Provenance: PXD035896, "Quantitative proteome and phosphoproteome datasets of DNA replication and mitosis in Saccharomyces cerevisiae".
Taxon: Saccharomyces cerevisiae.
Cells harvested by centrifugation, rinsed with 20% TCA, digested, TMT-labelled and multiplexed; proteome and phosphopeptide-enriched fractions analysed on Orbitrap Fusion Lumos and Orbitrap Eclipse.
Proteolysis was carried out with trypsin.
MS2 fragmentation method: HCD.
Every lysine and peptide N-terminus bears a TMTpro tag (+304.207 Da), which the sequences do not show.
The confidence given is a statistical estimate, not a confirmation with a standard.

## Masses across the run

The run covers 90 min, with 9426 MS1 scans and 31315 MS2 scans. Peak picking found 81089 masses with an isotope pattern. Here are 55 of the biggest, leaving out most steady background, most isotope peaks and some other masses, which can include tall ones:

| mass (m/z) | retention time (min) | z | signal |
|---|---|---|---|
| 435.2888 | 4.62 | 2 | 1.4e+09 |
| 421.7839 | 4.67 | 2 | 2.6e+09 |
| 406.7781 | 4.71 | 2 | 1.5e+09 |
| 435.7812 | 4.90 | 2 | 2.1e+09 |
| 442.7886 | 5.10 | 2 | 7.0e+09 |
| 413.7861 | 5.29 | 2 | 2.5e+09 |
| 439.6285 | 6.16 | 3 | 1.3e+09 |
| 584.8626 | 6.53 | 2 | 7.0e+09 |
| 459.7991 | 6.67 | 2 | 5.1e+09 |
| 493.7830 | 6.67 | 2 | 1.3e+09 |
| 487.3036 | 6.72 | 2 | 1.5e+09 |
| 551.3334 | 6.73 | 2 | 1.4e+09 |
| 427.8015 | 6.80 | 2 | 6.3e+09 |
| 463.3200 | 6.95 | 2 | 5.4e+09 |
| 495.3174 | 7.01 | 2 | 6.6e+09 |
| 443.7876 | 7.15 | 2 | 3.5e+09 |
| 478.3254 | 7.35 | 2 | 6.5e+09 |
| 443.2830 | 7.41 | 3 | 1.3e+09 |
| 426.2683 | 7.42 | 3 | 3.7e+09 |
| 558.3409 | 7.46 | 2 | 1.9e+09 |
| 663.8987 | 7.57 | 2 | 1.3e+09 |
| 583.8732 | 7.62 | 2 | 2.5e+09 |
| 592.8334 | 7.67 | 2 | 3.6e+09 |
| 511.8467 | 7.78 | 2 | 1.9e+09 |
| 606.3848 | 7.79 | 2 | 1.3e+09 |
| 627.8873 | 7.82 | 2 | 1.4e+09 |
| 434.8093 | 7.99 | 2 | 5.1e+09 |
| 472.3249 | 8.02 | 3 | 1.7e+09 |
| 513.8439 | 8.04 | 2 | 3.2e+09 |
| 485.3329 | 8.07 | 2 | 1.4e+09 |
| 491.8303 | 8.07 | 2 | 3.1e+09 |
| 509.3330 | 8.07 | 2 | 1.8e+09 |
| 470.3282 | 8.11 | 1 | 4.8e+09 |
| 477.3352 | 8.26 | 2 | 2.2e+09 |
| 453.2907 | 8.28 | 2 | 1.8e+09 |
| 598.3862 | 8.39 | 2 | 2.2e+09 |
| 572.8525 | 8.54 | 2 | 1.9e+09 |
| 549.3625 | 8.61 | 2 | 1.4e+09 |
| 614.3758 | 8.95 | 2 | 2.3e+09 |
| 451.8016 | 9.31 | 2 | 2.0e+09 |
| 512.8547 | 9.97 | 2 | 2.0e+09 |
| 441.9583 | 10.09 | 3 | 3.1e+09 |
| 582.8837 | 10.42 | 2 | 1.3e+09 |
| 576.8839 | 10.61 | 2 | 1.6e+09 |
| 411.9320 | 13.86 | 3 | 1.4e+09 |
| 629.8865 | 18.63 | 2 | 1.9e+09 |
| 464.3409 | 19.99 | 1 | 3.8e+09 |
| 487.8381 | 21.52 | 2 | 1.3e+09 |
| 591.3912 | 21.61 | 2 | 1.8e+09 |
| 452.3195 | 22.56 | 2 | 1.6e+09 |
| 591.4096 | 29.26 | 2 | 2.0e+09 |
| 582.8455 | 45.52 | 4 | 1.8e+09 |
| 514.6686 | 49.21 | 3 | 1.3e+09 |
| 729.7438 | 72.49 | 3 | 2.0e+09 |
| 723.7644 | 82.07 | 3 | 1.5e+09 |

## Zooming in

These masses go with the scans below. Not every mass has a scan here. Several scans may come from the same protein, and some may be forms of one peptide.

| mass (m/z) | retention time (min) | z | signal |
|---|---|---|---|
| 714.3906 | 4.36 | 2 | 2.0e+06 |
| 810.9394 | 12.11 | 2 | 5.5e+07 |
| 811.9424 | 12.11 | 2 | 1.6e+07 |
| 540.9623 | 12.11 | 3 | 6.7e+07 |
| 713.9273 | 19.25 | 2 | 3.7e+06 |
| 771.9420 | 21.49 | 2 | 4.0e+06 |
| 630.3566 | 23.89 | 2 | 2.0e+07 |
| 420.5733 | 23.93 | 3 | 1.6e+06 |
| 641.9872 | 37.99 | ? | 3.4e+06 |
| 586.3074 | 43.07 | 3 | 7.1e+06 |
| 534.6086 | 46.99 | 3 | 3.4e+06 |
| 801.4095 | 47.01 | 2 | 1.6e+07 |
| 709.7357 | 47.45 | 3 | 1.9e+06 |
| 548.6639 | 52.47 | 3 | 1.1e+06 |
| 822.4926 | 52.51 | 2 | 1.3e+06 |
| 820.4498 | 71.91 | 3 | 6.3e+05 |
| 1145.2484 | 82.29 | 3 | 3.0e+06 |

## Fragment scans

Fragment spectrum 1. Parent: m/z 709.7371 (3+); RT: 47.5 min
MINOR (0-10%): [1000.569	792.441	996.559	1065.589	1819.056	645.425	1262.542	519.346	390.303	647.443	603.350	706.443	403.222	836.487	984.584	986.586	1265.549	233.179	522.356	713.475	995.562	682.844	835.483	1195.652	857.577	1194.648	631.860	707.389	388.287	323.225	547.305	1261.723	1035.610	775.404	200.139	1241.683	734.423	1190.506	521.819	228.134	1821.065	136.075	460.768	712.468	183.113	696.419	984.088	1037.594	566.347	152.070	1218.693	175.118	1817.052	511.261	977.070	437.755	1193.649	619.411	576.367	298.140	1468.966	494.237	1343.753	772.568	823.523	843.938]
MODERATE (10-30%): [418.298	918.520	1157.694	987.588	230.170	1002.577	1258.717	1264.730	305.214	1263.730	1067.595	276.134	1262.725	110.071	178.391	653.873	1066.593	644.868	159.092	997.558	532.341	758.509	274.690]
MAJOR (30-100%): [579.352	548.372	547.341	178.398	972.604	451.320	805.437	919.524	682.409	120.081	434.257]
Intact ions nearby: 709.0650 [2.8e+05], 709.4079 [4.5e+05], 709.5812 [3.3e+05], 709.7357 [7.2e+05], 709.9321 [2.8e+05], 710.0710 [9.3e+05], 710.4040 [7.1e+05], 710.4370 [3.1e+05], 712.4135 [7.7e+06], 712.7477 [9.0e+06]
Possible sequences:
1. IGTNDLFQVESAPK, secure
Peak annotations:
| m/z | ion |
|---|---|
| 120.081 | imm. F |
| 274.690 | y2++ |
| 305.214 | whole tag |
| 390.303 | a1 |
| 418.298 | b1 |
| 451.320 | y1 |
| 548.372 | y2 |
| 576.367 | b3 |
| 619.411 | y3 |
| 706.443 | y4 |
| 805.437 | b5 |
| 835.483 | y5 |
| 918.520 | b6 |
| 1037.594 | a7 |
| 1065.589 | b7 |
| 1066.593 | b7 M+1 |
| 1067.595 | b7 M+2 |
| 1193.649 | b8 |

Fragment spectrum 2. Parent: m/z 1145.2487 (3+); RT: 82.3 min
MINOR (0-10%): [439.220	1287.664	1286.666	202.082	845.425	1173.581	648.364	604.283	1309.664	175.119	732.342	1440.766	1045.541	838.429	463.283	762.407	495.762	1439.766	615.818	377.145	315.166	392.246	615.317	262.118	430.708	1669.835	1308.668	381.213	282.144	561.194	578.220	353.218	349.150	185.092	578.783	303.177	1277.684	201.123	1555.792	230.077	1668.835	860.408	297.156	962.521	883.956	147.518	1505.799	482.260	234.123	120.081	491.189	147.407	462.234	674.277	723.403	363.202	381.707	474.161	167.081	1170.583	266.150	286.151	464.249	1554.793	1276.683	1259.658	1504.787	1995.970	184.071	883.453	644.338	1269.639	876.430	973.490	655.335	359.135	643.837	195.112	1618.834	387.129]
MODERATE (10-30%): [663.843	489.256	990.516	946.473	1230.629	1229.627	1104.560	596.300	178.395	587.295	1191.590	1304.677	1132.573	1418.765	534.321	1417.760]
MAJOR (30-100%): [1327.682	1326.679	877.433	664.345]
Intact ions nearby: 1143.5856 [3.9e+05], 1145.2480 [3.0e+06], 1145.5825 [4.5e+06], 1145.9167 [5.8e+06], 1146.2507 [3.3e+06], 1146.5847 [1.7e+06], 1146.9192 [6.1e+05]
Possible sequences:
1. SAANNDINSLLSNFNDIPPSVTLQDWQR, secure
Peak annotations:
| m/z | ion |
|---|---|
| 120.081 | imm. F |
| 167.081 | PS-H2O internal |
| 175.119 | y1 |
| 184.071 | NS-H2O internal |
| 185.092 | PS internal |
| 195.112 | PP internal |
| 201.123 | SL internal |
| 202.082 | NS internal |
| 230.077 | ND internal |
| 234.123 | NF-CO internal |
| 262.118 | NF internal |
| 282.144 | PPS internal |
| 286.151 | y2-NH3 |
| 297.156 | INS-H2O internal |
| 303.177 | y2 |
| 315.166 | INS internal |
| 349.150 | SNF internal |
| 377.145 | FND internal |
| 381.213 | PPSV internal |
| 392.246 | b1 |
| 462.234 | LSNF internal |
| 463.283 | b2 |
| 482.260 | PPSVT internal |
| 489.256 | y3 |
| 491.189 | NFND internal |
| 534.321 | b3 |
| 604.283 | y4 |
| 615.317 | y10++ |
| 615.818 | y10++ M+1 |
| 648.364 | b4 |
| 655.335 | y11-NH3++ |
| 663.843 | y11++ |
| 664.345 | y11++ M+1 |
| 732.342 | y5 |
| 762.407 | b5 |
| 845.425 | y6 |
| 860.408 | b6-NH3 |
| 877.433 | b6 |
| 946.473 | y7 |
| 962.521 | a7 |
| 973.490 | b7-NH3 |
| 990.516 | b7 |
| 1045.541 | y8 |
| 1104.560 | b8 |
| 1132.573 | y9 |
| 1173.581 | b9-H2O |
| 1191.590 | b9 |
| 1229.627 | y10 |
| 1230.629 | y10 M+1 |
| 1276.683 | a10 |
| 1286.666 | b10-H2O |
| 1287.664 | b10-H2O M+1 |
| 1304.677 | b10 |
| 1308.668 | y11-H2O |
| 1309.664 | y11-NH3 |
| 1326.679 | y11 |
| 1327.682 | y11 M+1 |
| 1417.760 | b11 |
| 1418.765 | b11 M+1 |
| 1439.766 | y12 |
| 1440.766 | y12 M+1 |
| 1504.787 | b12 |
| 1505.799 | b12 M+1 |
| 1554.793 | y13 |
| 1555.792 | y13 M+1 |
| 1618.834 | b13 |
| 1668.835 | y14 |
| 1669.835 | y14 M+1 |

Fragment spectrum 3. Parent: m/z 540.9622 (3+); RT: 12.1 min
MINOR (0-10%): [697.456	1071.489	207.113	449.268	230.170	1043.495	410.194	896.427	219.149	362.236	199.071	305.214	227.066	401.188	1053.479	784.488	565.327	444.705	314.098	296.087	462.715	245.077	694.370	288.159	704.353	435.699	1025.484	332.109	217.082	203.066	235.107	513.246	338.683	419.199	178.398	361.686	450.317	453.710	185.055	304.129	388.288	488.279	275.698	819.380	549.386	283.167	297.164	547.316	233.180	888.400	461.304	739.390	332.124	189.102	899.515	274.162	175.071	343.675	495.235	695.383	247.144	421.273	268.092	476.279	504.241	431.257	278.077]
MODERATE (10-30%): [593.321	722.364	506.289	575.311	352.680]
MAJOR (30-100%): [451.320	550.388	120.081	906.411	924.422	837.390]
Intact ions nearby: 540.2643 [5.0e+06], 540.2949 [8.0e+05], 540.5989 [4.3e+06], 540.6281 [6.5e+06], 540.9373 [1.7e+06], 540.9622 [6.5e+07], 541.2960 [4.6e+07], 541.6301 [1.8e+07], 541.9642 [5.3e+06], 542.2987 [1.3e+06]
Possible sequences:
1. GSGSEDSFVK, secure
Peak annotations:
| m/z | ion |
|---|---|
| 120.081 | imm. F |
| 175.071 | DS-CO internal |
| 185.055 | DS-H2O internal |
| 199.071 | SE-H2O internal |
| 203.066 | DS internal |
| 207.113 | SF-CO internal |
| 217.082 | SE internal |
| 219.149 | FV-CO internal |
| 227.066 | ED-H2O internal |
| 235.107 | SF internal |
| 245.077 | ED internal |
| 247.144 | FV internal |
| 275.698 | y2++ |
| 305.214 | whole tag |
| 314.098 | SED-H2O internal |
| 332.109 | SED internal |
| 362.236 | b1 |
| 421.273 | a2 |
| 431.257 | b2-H2O |
| 449.268 | b2 |
| 451.320 | y1 |
| 488.279 | b3-H2O |
| 506.289 | b3 |
| 550.388 | y2 |
| 565.327 | a4 |
| 575.311 | b4-H2O |
| 593.321 | b4 |
| 694.370 | a5 |
| 697.456 | y3 |
| 704.353 | b5-H2O |
| 722.364 | b5 |
| 784.488 | y4 |
| 819.380 | b6-H2O |
| 837.390 | b6 |
| 896.427 | a7 |
| 899.515 | y5 |
| 906.411 | b7-H2O |
| 924.422 | b7 |
| 1043.495 | a8 |
| 1053.479 | b8-H2O |
| 1071.489 | b8 |

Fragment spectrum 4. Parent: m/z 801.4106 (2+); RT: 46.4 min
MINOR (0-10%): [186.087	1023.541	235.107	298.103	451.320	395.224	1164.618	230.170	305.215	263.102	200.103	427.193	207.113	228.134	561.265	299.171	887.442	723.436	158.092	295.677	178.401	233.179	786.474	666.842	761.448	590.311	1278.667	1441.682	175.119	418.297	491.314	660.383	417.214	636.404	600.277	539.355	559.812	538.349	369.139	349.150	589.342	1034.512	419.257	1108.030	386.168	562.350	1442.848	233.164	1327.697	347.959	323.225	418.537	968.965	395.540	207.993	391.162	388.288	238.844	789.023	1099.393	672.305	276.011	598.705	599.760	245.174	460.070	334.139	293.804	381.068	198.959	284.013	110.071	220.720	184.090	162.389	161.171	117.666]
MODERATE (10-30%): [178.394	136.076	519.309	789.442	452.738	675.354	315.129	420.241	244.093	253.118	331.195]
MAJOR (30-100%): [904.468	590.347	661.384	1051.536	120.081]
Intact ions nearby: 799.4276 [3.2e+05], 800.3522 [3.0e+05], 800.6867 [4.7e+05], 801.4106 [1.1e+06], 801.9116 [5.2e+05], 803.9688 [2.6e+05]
Possible sequences:
1. DVAAQDFINAYA, secure
Peak annotations:
| m/z | ion |
|---|---|
| 120.081 | imm. F |
| 136.076 | imm. Y |
| 158.092 | NA-CO internal |
| 186.087 | NA internal |
| 200.103 | AQ internal |
| 228.134 | IN internal |
| 235.107 | y2-H2O |
| 244.093 | QD internal |
| 253.118 | y2 |
| 263.102 | DF internal |
| 299.171 | INA internal |
| 305.215 | whole tag |
| 315.129 | AQD internal |
| 349.150 | NAY internal |
| 386.168 | AAQD internal |
| 391.162 | QDF internal |
| 420.241 | b1 |
| 491.314 | a2 |
| 519.309 | b2 |
| 562.350 | a3 |
| 590.347 | b3 |
| 661.384 | b4 |
| 761.448 | a5 |
| 789.442 | b5 |
| 887.442 | b6-NH3 |
| 904.468 | b6 |
| 1023.541 | a7 |
| 1034.512 | b7-NH3 |
| 1051.536 | b7 |
| 1164.618 | b8 |
| 1278.667 | b9 |

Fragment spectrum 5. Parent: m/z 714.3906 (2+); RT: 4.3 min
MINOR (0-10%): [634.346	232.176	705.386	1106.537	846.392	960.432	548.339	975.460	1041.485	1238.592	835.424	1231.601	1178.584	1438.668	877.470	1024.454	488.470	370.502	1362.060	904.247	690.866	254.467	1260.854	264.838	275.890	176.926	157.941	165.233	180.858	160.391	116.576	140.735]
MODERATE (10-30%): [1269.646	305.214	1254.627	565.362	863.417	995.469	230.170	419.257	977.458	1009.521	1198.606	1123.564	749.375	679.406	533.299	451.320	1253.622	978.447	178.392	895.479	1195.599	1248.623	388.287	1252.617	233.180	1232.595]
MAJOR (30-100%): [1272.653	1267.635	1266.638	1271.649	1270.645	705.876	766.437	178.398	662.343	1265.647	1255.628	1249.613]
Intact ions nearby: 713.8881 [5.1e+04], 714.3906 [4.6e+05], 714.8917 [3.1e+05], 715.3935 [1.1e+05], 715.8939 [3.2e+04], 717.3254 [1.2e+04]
Possible sequences:
1. NNESNNK, probable
Peak annotations:
| m/z | ion |
|---|---|
| 305.214 | whole tag |
| 419.257 | b1 |
| 451.320 | y1 |
| 533.299 | b2 |
| 548.339 | y2-NH3 |
| 565.362 | y2 |
| 634.346 | a3 |
| 662.343 | b3 |
| 679.406 | y3 |
| 705.386 | precursor-H2O++ |
| 705.876 | precursor-NH3++ |
| 749.375 | b4 |
| 766.437 | y4 |
| 835.424 | a5 |
| 846.392 | b5-NH3 |
| 863.417 | b5 |
| 877.470 | y5-H2O |
| 895.479 | y5 |
| 960.432 | b6-NH3 |
| 977.458 | b6 |
| 1009.521 | y6 |

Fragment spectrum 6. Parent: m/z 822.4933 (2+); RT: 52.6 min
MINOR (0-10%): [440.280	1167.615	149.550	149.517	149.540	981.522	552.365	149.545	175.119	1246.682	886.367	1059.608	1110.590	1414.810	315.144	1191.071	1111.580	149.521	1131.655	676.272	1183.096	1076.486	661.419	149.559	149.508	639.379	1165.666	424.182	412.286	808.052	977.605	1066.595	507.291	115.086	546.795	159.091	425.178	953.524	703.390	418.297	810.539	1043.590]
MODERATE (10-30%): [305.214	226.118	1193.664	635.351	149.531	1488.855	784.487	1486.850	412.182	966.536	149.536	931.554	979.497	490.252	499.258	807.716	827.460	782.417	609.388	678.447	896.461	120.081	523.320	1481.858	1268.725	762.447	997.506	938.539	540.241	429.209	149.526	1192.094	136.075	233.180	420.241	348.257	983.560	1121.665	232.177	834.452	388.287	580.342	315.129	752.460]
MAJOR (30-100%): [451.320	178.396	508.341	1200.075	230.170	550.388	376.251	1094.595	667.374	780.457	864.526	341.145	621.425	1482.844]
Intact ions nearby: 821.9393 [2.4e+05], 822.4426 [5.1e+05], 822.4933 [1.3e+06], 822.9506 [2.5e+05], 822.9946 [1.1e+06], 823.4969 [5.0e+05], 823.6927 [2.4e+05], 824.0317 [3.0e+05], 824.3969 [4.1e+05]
Possible sequences:
1. AFGSIWQVK, secure
Peak annotations:
| m/z | ion |
|---|---|
| 120.081 | imm. F |
| 159.091 | imm. W |
| 305.214 | whole tag |
| 348.257 | a1 |
| 376.251 | b1 |
| 451.320 | y1 |
| 523.320 | b2 |
| 550.388 | y2 |
| 580.342 | b3 |
| 639.379 | a4 |
| 661.419 | y3-NH3 |
| 667.374 | b4 |
| 678.447 | y3 |
| 752.460 | a5 |
| 762.447 | b5-H2O |
| 780.457 | b5 |
| 864.526 | y4 |
| 938.539 | a6 |
| 966.536 | b6 |
| 977.605 | y5 |
| 1066.595 | a7 |
| 1094.595 | b7 |
| 1121.665 | y7 |
| 1165.666 | a8 |
| 1193.664 | b8 |
| 1268.725 | y8 |

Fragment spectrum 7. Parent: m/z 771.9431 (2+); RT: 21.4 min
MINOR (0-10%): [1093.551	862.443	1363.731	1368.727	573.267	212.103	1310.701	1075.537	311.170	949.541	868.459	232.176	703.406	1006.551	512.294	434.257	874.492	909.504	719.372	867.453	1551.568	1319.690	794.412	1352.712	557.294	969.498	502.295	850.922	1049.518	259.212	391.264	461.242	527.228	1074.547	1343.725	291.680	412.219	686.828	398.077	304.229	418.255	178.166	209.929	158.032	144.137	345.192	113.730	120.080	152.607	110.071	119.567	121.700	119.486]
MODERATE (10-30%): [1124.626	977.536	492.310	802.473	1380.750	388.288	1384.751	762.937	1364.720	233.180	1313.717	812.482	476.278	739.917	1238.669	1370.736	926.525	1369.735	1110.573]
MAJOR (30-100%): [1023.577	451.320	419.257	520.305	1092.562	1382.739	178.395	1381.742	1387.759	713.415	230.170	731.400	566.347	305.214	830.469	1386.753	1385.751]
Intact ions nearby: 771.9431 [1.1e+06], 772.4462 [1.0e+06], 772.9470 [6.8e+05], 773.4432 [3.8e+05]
Possible sequences:
1. NTPNVFDK, secure
Peak annotations:
| m/z | ion |
|---|---|
| 120.080 | imm. F |
| 212.103 | PN internal |
| 305.214 | whole tag |
| 311.170 | PNV internal |
| 391.264 | a1 |
| 412.219 | TPNV internal |
| 419.257 | b1 |
| 451.320 | y1 |
| 492.310 | a2 |
| 502.295 | b2-H2O |
| 512.294 | y6++ |
| 520.305 | b2 |
| 566.347 | y2 |
| 573.267 | PNVFD internal |
| 703.406 | a4 |
| 713.415 | y3 |
| 731.400 | b4 |
| 762.937 | precursor-H2O++ |
| 802.473 | a5 |
| 812.482 | y4 |
| 830.469 | b5 |
| 909.504 | y5-NH3 |
| 926.525 | y5 |
| 949.541 | a6 |
| 977.536 | b6 |
| 1006.551 | y6-NH3 |
| 1023.577 | y6 |
| 1074.547 | b7-H2O |
| 1075.537 | b7-NH3 |
| 1092.562 | b7 |
| 1124.626 | y7 |

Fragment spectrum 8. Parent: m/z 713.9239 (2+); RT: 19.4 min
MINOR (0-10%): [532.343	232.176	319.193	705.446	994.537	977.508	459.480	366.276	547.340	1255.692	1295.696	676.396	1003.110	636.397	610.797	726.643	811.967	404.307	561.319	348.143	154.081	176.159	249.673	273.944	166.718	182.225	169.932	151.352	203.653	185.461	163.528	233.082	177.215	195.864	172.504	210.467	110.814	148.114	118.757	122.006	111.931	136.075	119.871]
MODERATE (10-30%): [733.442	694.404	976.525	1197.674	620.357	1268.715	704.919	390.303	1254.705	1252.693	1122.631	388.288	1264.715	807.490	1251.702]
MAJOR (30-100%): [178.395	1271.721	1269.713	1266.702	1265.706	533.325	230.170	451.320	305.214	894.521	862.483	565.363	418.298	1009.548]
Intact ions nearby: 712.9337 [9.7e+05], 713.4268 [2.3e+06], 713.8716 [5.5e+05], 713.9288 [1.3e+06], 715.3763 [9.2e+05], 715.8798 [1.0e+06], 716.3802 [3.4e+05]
Possible sequences:
1. IDSLENK, probable
Peak annotations:
| m/z | ion |
|---|---|
| 305.214 | whole tag |
| 390.303 | a1 |
| 418.298 | b1 |
| 451.320 | y1 |
| 533.325 | b2 |
| 565.363 | y2 |
| 620.357 | b3 |
| 676.396 | y3-H2O |
| 694.404 | y3 |
| 704.919 | precursor-H2O++ |
| 705.446 | a4 |
| 733.442 | b4 |
| 807.490 | y4 |
| 862.483 | b5 |
| 894.521 | y5 |
| 976.525 | b6 |
| 1009.548 | y6 |

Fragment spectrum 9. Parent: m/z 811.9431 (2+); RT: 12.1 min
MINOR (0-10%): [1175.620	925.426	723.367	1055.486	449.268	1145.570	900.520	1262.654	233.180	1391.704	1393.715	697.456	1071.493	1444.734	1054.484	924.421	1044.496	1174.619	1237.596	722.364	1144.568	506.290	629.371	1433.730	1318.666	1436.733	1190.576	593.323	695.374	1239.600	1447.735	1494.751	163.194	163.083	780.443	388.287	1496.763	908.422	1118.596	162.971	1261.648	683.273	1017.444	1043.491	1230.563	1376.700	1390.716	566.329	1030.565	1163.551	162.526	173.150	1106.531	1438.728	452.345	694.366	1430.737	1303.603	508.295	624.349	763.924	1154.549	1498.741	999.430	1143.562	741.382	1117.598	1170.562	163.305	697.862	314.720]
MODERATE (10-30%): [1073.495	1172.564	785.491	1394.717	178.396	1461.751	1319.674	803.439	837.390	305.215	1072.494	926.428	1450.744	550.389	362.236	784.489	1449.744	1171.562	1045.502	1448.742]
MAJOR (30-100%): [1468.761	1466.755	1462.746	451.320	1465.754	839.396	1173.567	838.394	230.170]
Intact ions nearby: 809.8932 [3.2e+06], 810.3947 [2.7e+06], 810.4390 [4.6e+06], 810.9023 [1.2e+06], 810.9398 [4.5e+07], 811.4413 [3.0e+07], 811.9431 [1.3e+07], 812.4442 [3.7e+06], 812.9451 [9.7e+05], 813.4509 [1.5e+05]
Possible sequences:
1. GSGSEDSFVK at M+2, probable
Peak annotations:
| m/z | ion |
|---|---|
| 305.215 | whole tag |
| 362.236 | b1 |
| 449.268 | b2 |
| 451.320 | y1 |
| 506.290 | b3 |
| 550.389 | y2 |
| 593.323 | b4 |
| 694.366 | a5 |
| 695.374 | a5 M+1 |
| 697.456 | y3 |
| 722.364 | b5 |
| 723.367 | b5 M+1 |
| 784.489 | y4 |
| 785.491 | y4 M+1 |
| 837.390 | b6 |
| 838.394 | b6 M+1 |
| 839.396 | b6 M+2 |
| 924.421 | b7 |
| 925.426 | b7 M+1 |
| 926.428 | b7 M+2 |
| 1043.491 | a8 |
| 1044.496 | a8 M+1 |
| 1045.502 | a8 M+2 |
| 1071.493 | b8 |
| 1072.494 | b8 M+1 |
| 1073.495 | b8 M+2 |
| 1170.562 | b9 |
| 1171.562 | b9 M+1 |
| 1172.564 | b9 M+2 |

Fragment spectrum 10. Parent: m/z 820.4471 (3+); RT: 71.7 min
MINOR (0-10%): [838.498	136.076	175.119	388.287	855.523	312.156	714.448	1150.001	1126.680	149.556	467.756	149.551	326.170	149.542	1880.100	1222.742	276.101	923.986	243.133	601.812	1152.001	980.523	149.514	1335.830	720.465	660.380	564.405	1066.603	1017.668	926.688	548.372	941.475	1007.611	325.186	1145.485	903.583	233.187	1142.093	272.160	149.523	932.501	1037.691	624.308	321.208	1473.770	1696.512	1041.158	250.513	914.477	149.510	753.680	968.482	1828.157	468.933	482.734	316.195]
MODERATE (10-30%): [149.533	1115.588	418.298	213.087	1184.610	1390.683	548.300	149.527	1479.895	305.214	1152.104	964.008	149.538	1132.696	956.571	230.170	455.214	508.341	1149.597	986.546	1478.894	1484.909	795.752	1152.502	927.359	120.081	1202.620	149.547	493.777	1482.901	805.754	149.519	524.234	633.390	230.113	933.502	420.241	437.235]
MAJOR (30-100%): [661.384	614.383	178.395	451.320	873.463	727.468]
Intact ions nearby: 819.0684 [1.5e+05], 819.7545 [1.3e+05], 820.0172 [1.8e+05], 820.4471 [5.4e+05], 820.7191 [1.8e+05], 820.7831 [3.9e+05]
Possible sequences:
1. DQLPDLESMGLTQLYK, secure
Peak annotations:
| m/z | ion |
|---|---|
| 136.076 | imm. Y |
| 272.160 | GLT internal |
| 276.101 | SMG internal |
| 305.214 | whole tag |
| 326.170 | LPD internal |
| 420.241 | b1 |
| 451.320 | y1 |
| 455.214 | PDLE internal |
| 548.300 | b2 |
| 614.383 | y2 |
| 633.390 | a3 |
| 661.384 | b3 |
| 727.468 | y3 |
| 838.498 | y4-NH3 |
| 855.523 | y4 |
| 873.463 | b5 |
| 956.571 | y5 |
| 986.546 | b6 |
| 1115.588 | b7 |
| 1126.680 | y7 |
| 1184.610 | b8-H2O |
| 1202.620 | b8 |
| 1390.683 | b10 |

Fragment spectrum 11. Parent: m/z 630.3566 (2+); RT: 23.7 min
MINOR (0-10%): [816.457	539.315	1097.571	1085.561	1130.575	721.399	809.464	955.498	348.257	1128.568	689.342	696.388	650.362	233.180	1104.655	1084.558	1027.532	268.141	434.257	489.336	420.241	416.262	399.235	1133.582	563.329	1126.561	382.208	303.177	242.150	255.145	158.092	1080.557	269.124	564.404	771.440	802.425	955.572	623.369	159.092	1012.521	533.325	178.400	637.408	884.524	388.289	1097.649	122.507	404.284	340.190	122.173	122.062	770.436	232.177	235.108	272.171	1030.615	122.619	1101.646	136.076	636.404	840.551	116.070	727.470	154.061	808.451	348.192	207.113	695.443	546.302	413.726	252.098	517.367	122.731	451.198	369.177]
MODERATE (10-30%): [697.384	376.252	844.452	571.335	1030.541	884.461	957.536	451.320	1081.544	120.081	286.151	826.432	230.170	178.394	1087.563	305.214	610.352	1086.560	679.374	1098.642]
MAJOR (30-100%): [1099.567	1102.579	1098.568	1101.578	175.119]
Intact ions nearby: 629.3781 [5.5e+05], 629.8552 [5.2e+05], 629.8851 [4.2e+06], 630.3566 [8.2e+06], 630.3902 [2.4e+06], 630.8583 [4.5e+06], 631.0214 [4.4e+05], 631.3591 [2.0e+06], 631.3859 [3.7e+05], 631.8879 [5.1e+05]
Possible sequences:
1. AYASFLQR, secure
Peak annotations:
| m/z | ion |
|---|---|
| 120.081 | imm. F |
| 136.076 | imm. Y |
| 158.092 | y1-NH3 |
| 175.119 | y1 |
| 286.151 | y2-NH3 |
| 303.177 | y2 |
| 305.214 | whole tag |
| 348.192 | SFL internal |
| 348.257 | a1 |
| 376.252 | b1 |
| 399.235 | y3-NH3 |
| 416.262 | y3 |
| 539.315 | b2 |
| 546.302 | y4-NH3 |
| 563.329 | y4 |
| 610.352 | b3 |
| 650.362 | y5 |
| 679.374 | b4-H2O |
| 697.384 | b4 |
| 721.399 | y6 |
| 816.457 | a5 |
| 844.452 | b5 |
| 884.461 | y7 |
| 957.536 | b6 |

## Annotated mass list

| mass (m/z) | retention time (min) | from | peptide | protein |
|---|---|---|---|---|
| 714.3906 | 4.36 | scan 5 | NNESNNK | ASM4 |
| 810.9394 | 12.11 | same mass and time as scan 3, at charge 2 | GSGSEDSFVK | INH1 |
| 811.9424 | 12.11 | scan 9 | GSGSEDSFVK at M+2 | INH1 |
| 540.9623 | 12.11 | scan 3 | GSGSEDSFVK | INH1 |
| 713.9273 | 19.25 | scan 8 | IDSLENK | INH1 |
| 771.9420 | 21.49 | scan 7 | NTPNVFDK | ASM4 |
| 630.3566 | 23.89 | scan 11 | AYASFLQR | RPS19A (or a close relative) |
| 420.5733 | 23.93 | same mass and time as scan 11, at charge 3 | AYASFLQR | RPS19A (or a close relative) |
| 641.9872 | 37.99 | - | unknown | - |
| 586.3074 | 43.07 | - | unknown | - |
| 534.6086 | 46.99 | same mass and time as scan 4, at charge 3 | DVAAQDFINAYA | RPS19A (or a close relative) |
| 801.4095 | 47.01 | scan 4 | DVAAQDFINAYA | RPS19A (or a close relative) |
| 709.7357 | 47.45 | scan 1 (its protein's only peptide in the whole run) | IGTNDLFQVESAPK | SIR4 (rests on one peptide) |
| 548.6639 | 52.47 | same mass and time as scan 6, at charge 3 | AFGSIWQVK | MED7 |
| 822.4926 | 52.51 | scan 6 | AFGSIWQVK | MED7 |
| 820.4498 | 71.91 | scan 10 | DQLPDLESMGLTQLYK | MED7 |
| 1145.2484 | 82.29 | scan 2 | SAANNDINSLLSNFNDIPPSVTLQDWQR | ASM4 |

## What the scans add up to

- Scans 2, 5 and 7: 3 peptides of Nucleoporin ASM4 (ASM4, Q05166). These scans cover residues 164-191, 224-231 and 339-345 of its 528 residues.
- Scans 3, 8 and 9: 2 peptides of F(1)-ATPase inhibitor IF(1), mitochondrial (INH1, P01097). These scans cover residues 32-41 and 73-79 of its 85 residues.
- Scans 4 and 11: 2 peptides of Small ribosomal subunit protein eS19A (RPS19A, P07280). These scans cover residues 8-24 of its 144 residues. Each could also come from a close relative.
- Scans 6 and 10: 2 peptides of Mediator of RNA polymerase II transcription subunit 7 (MED7, Q08278). These scans cover residues 78-102 of its 222 residues.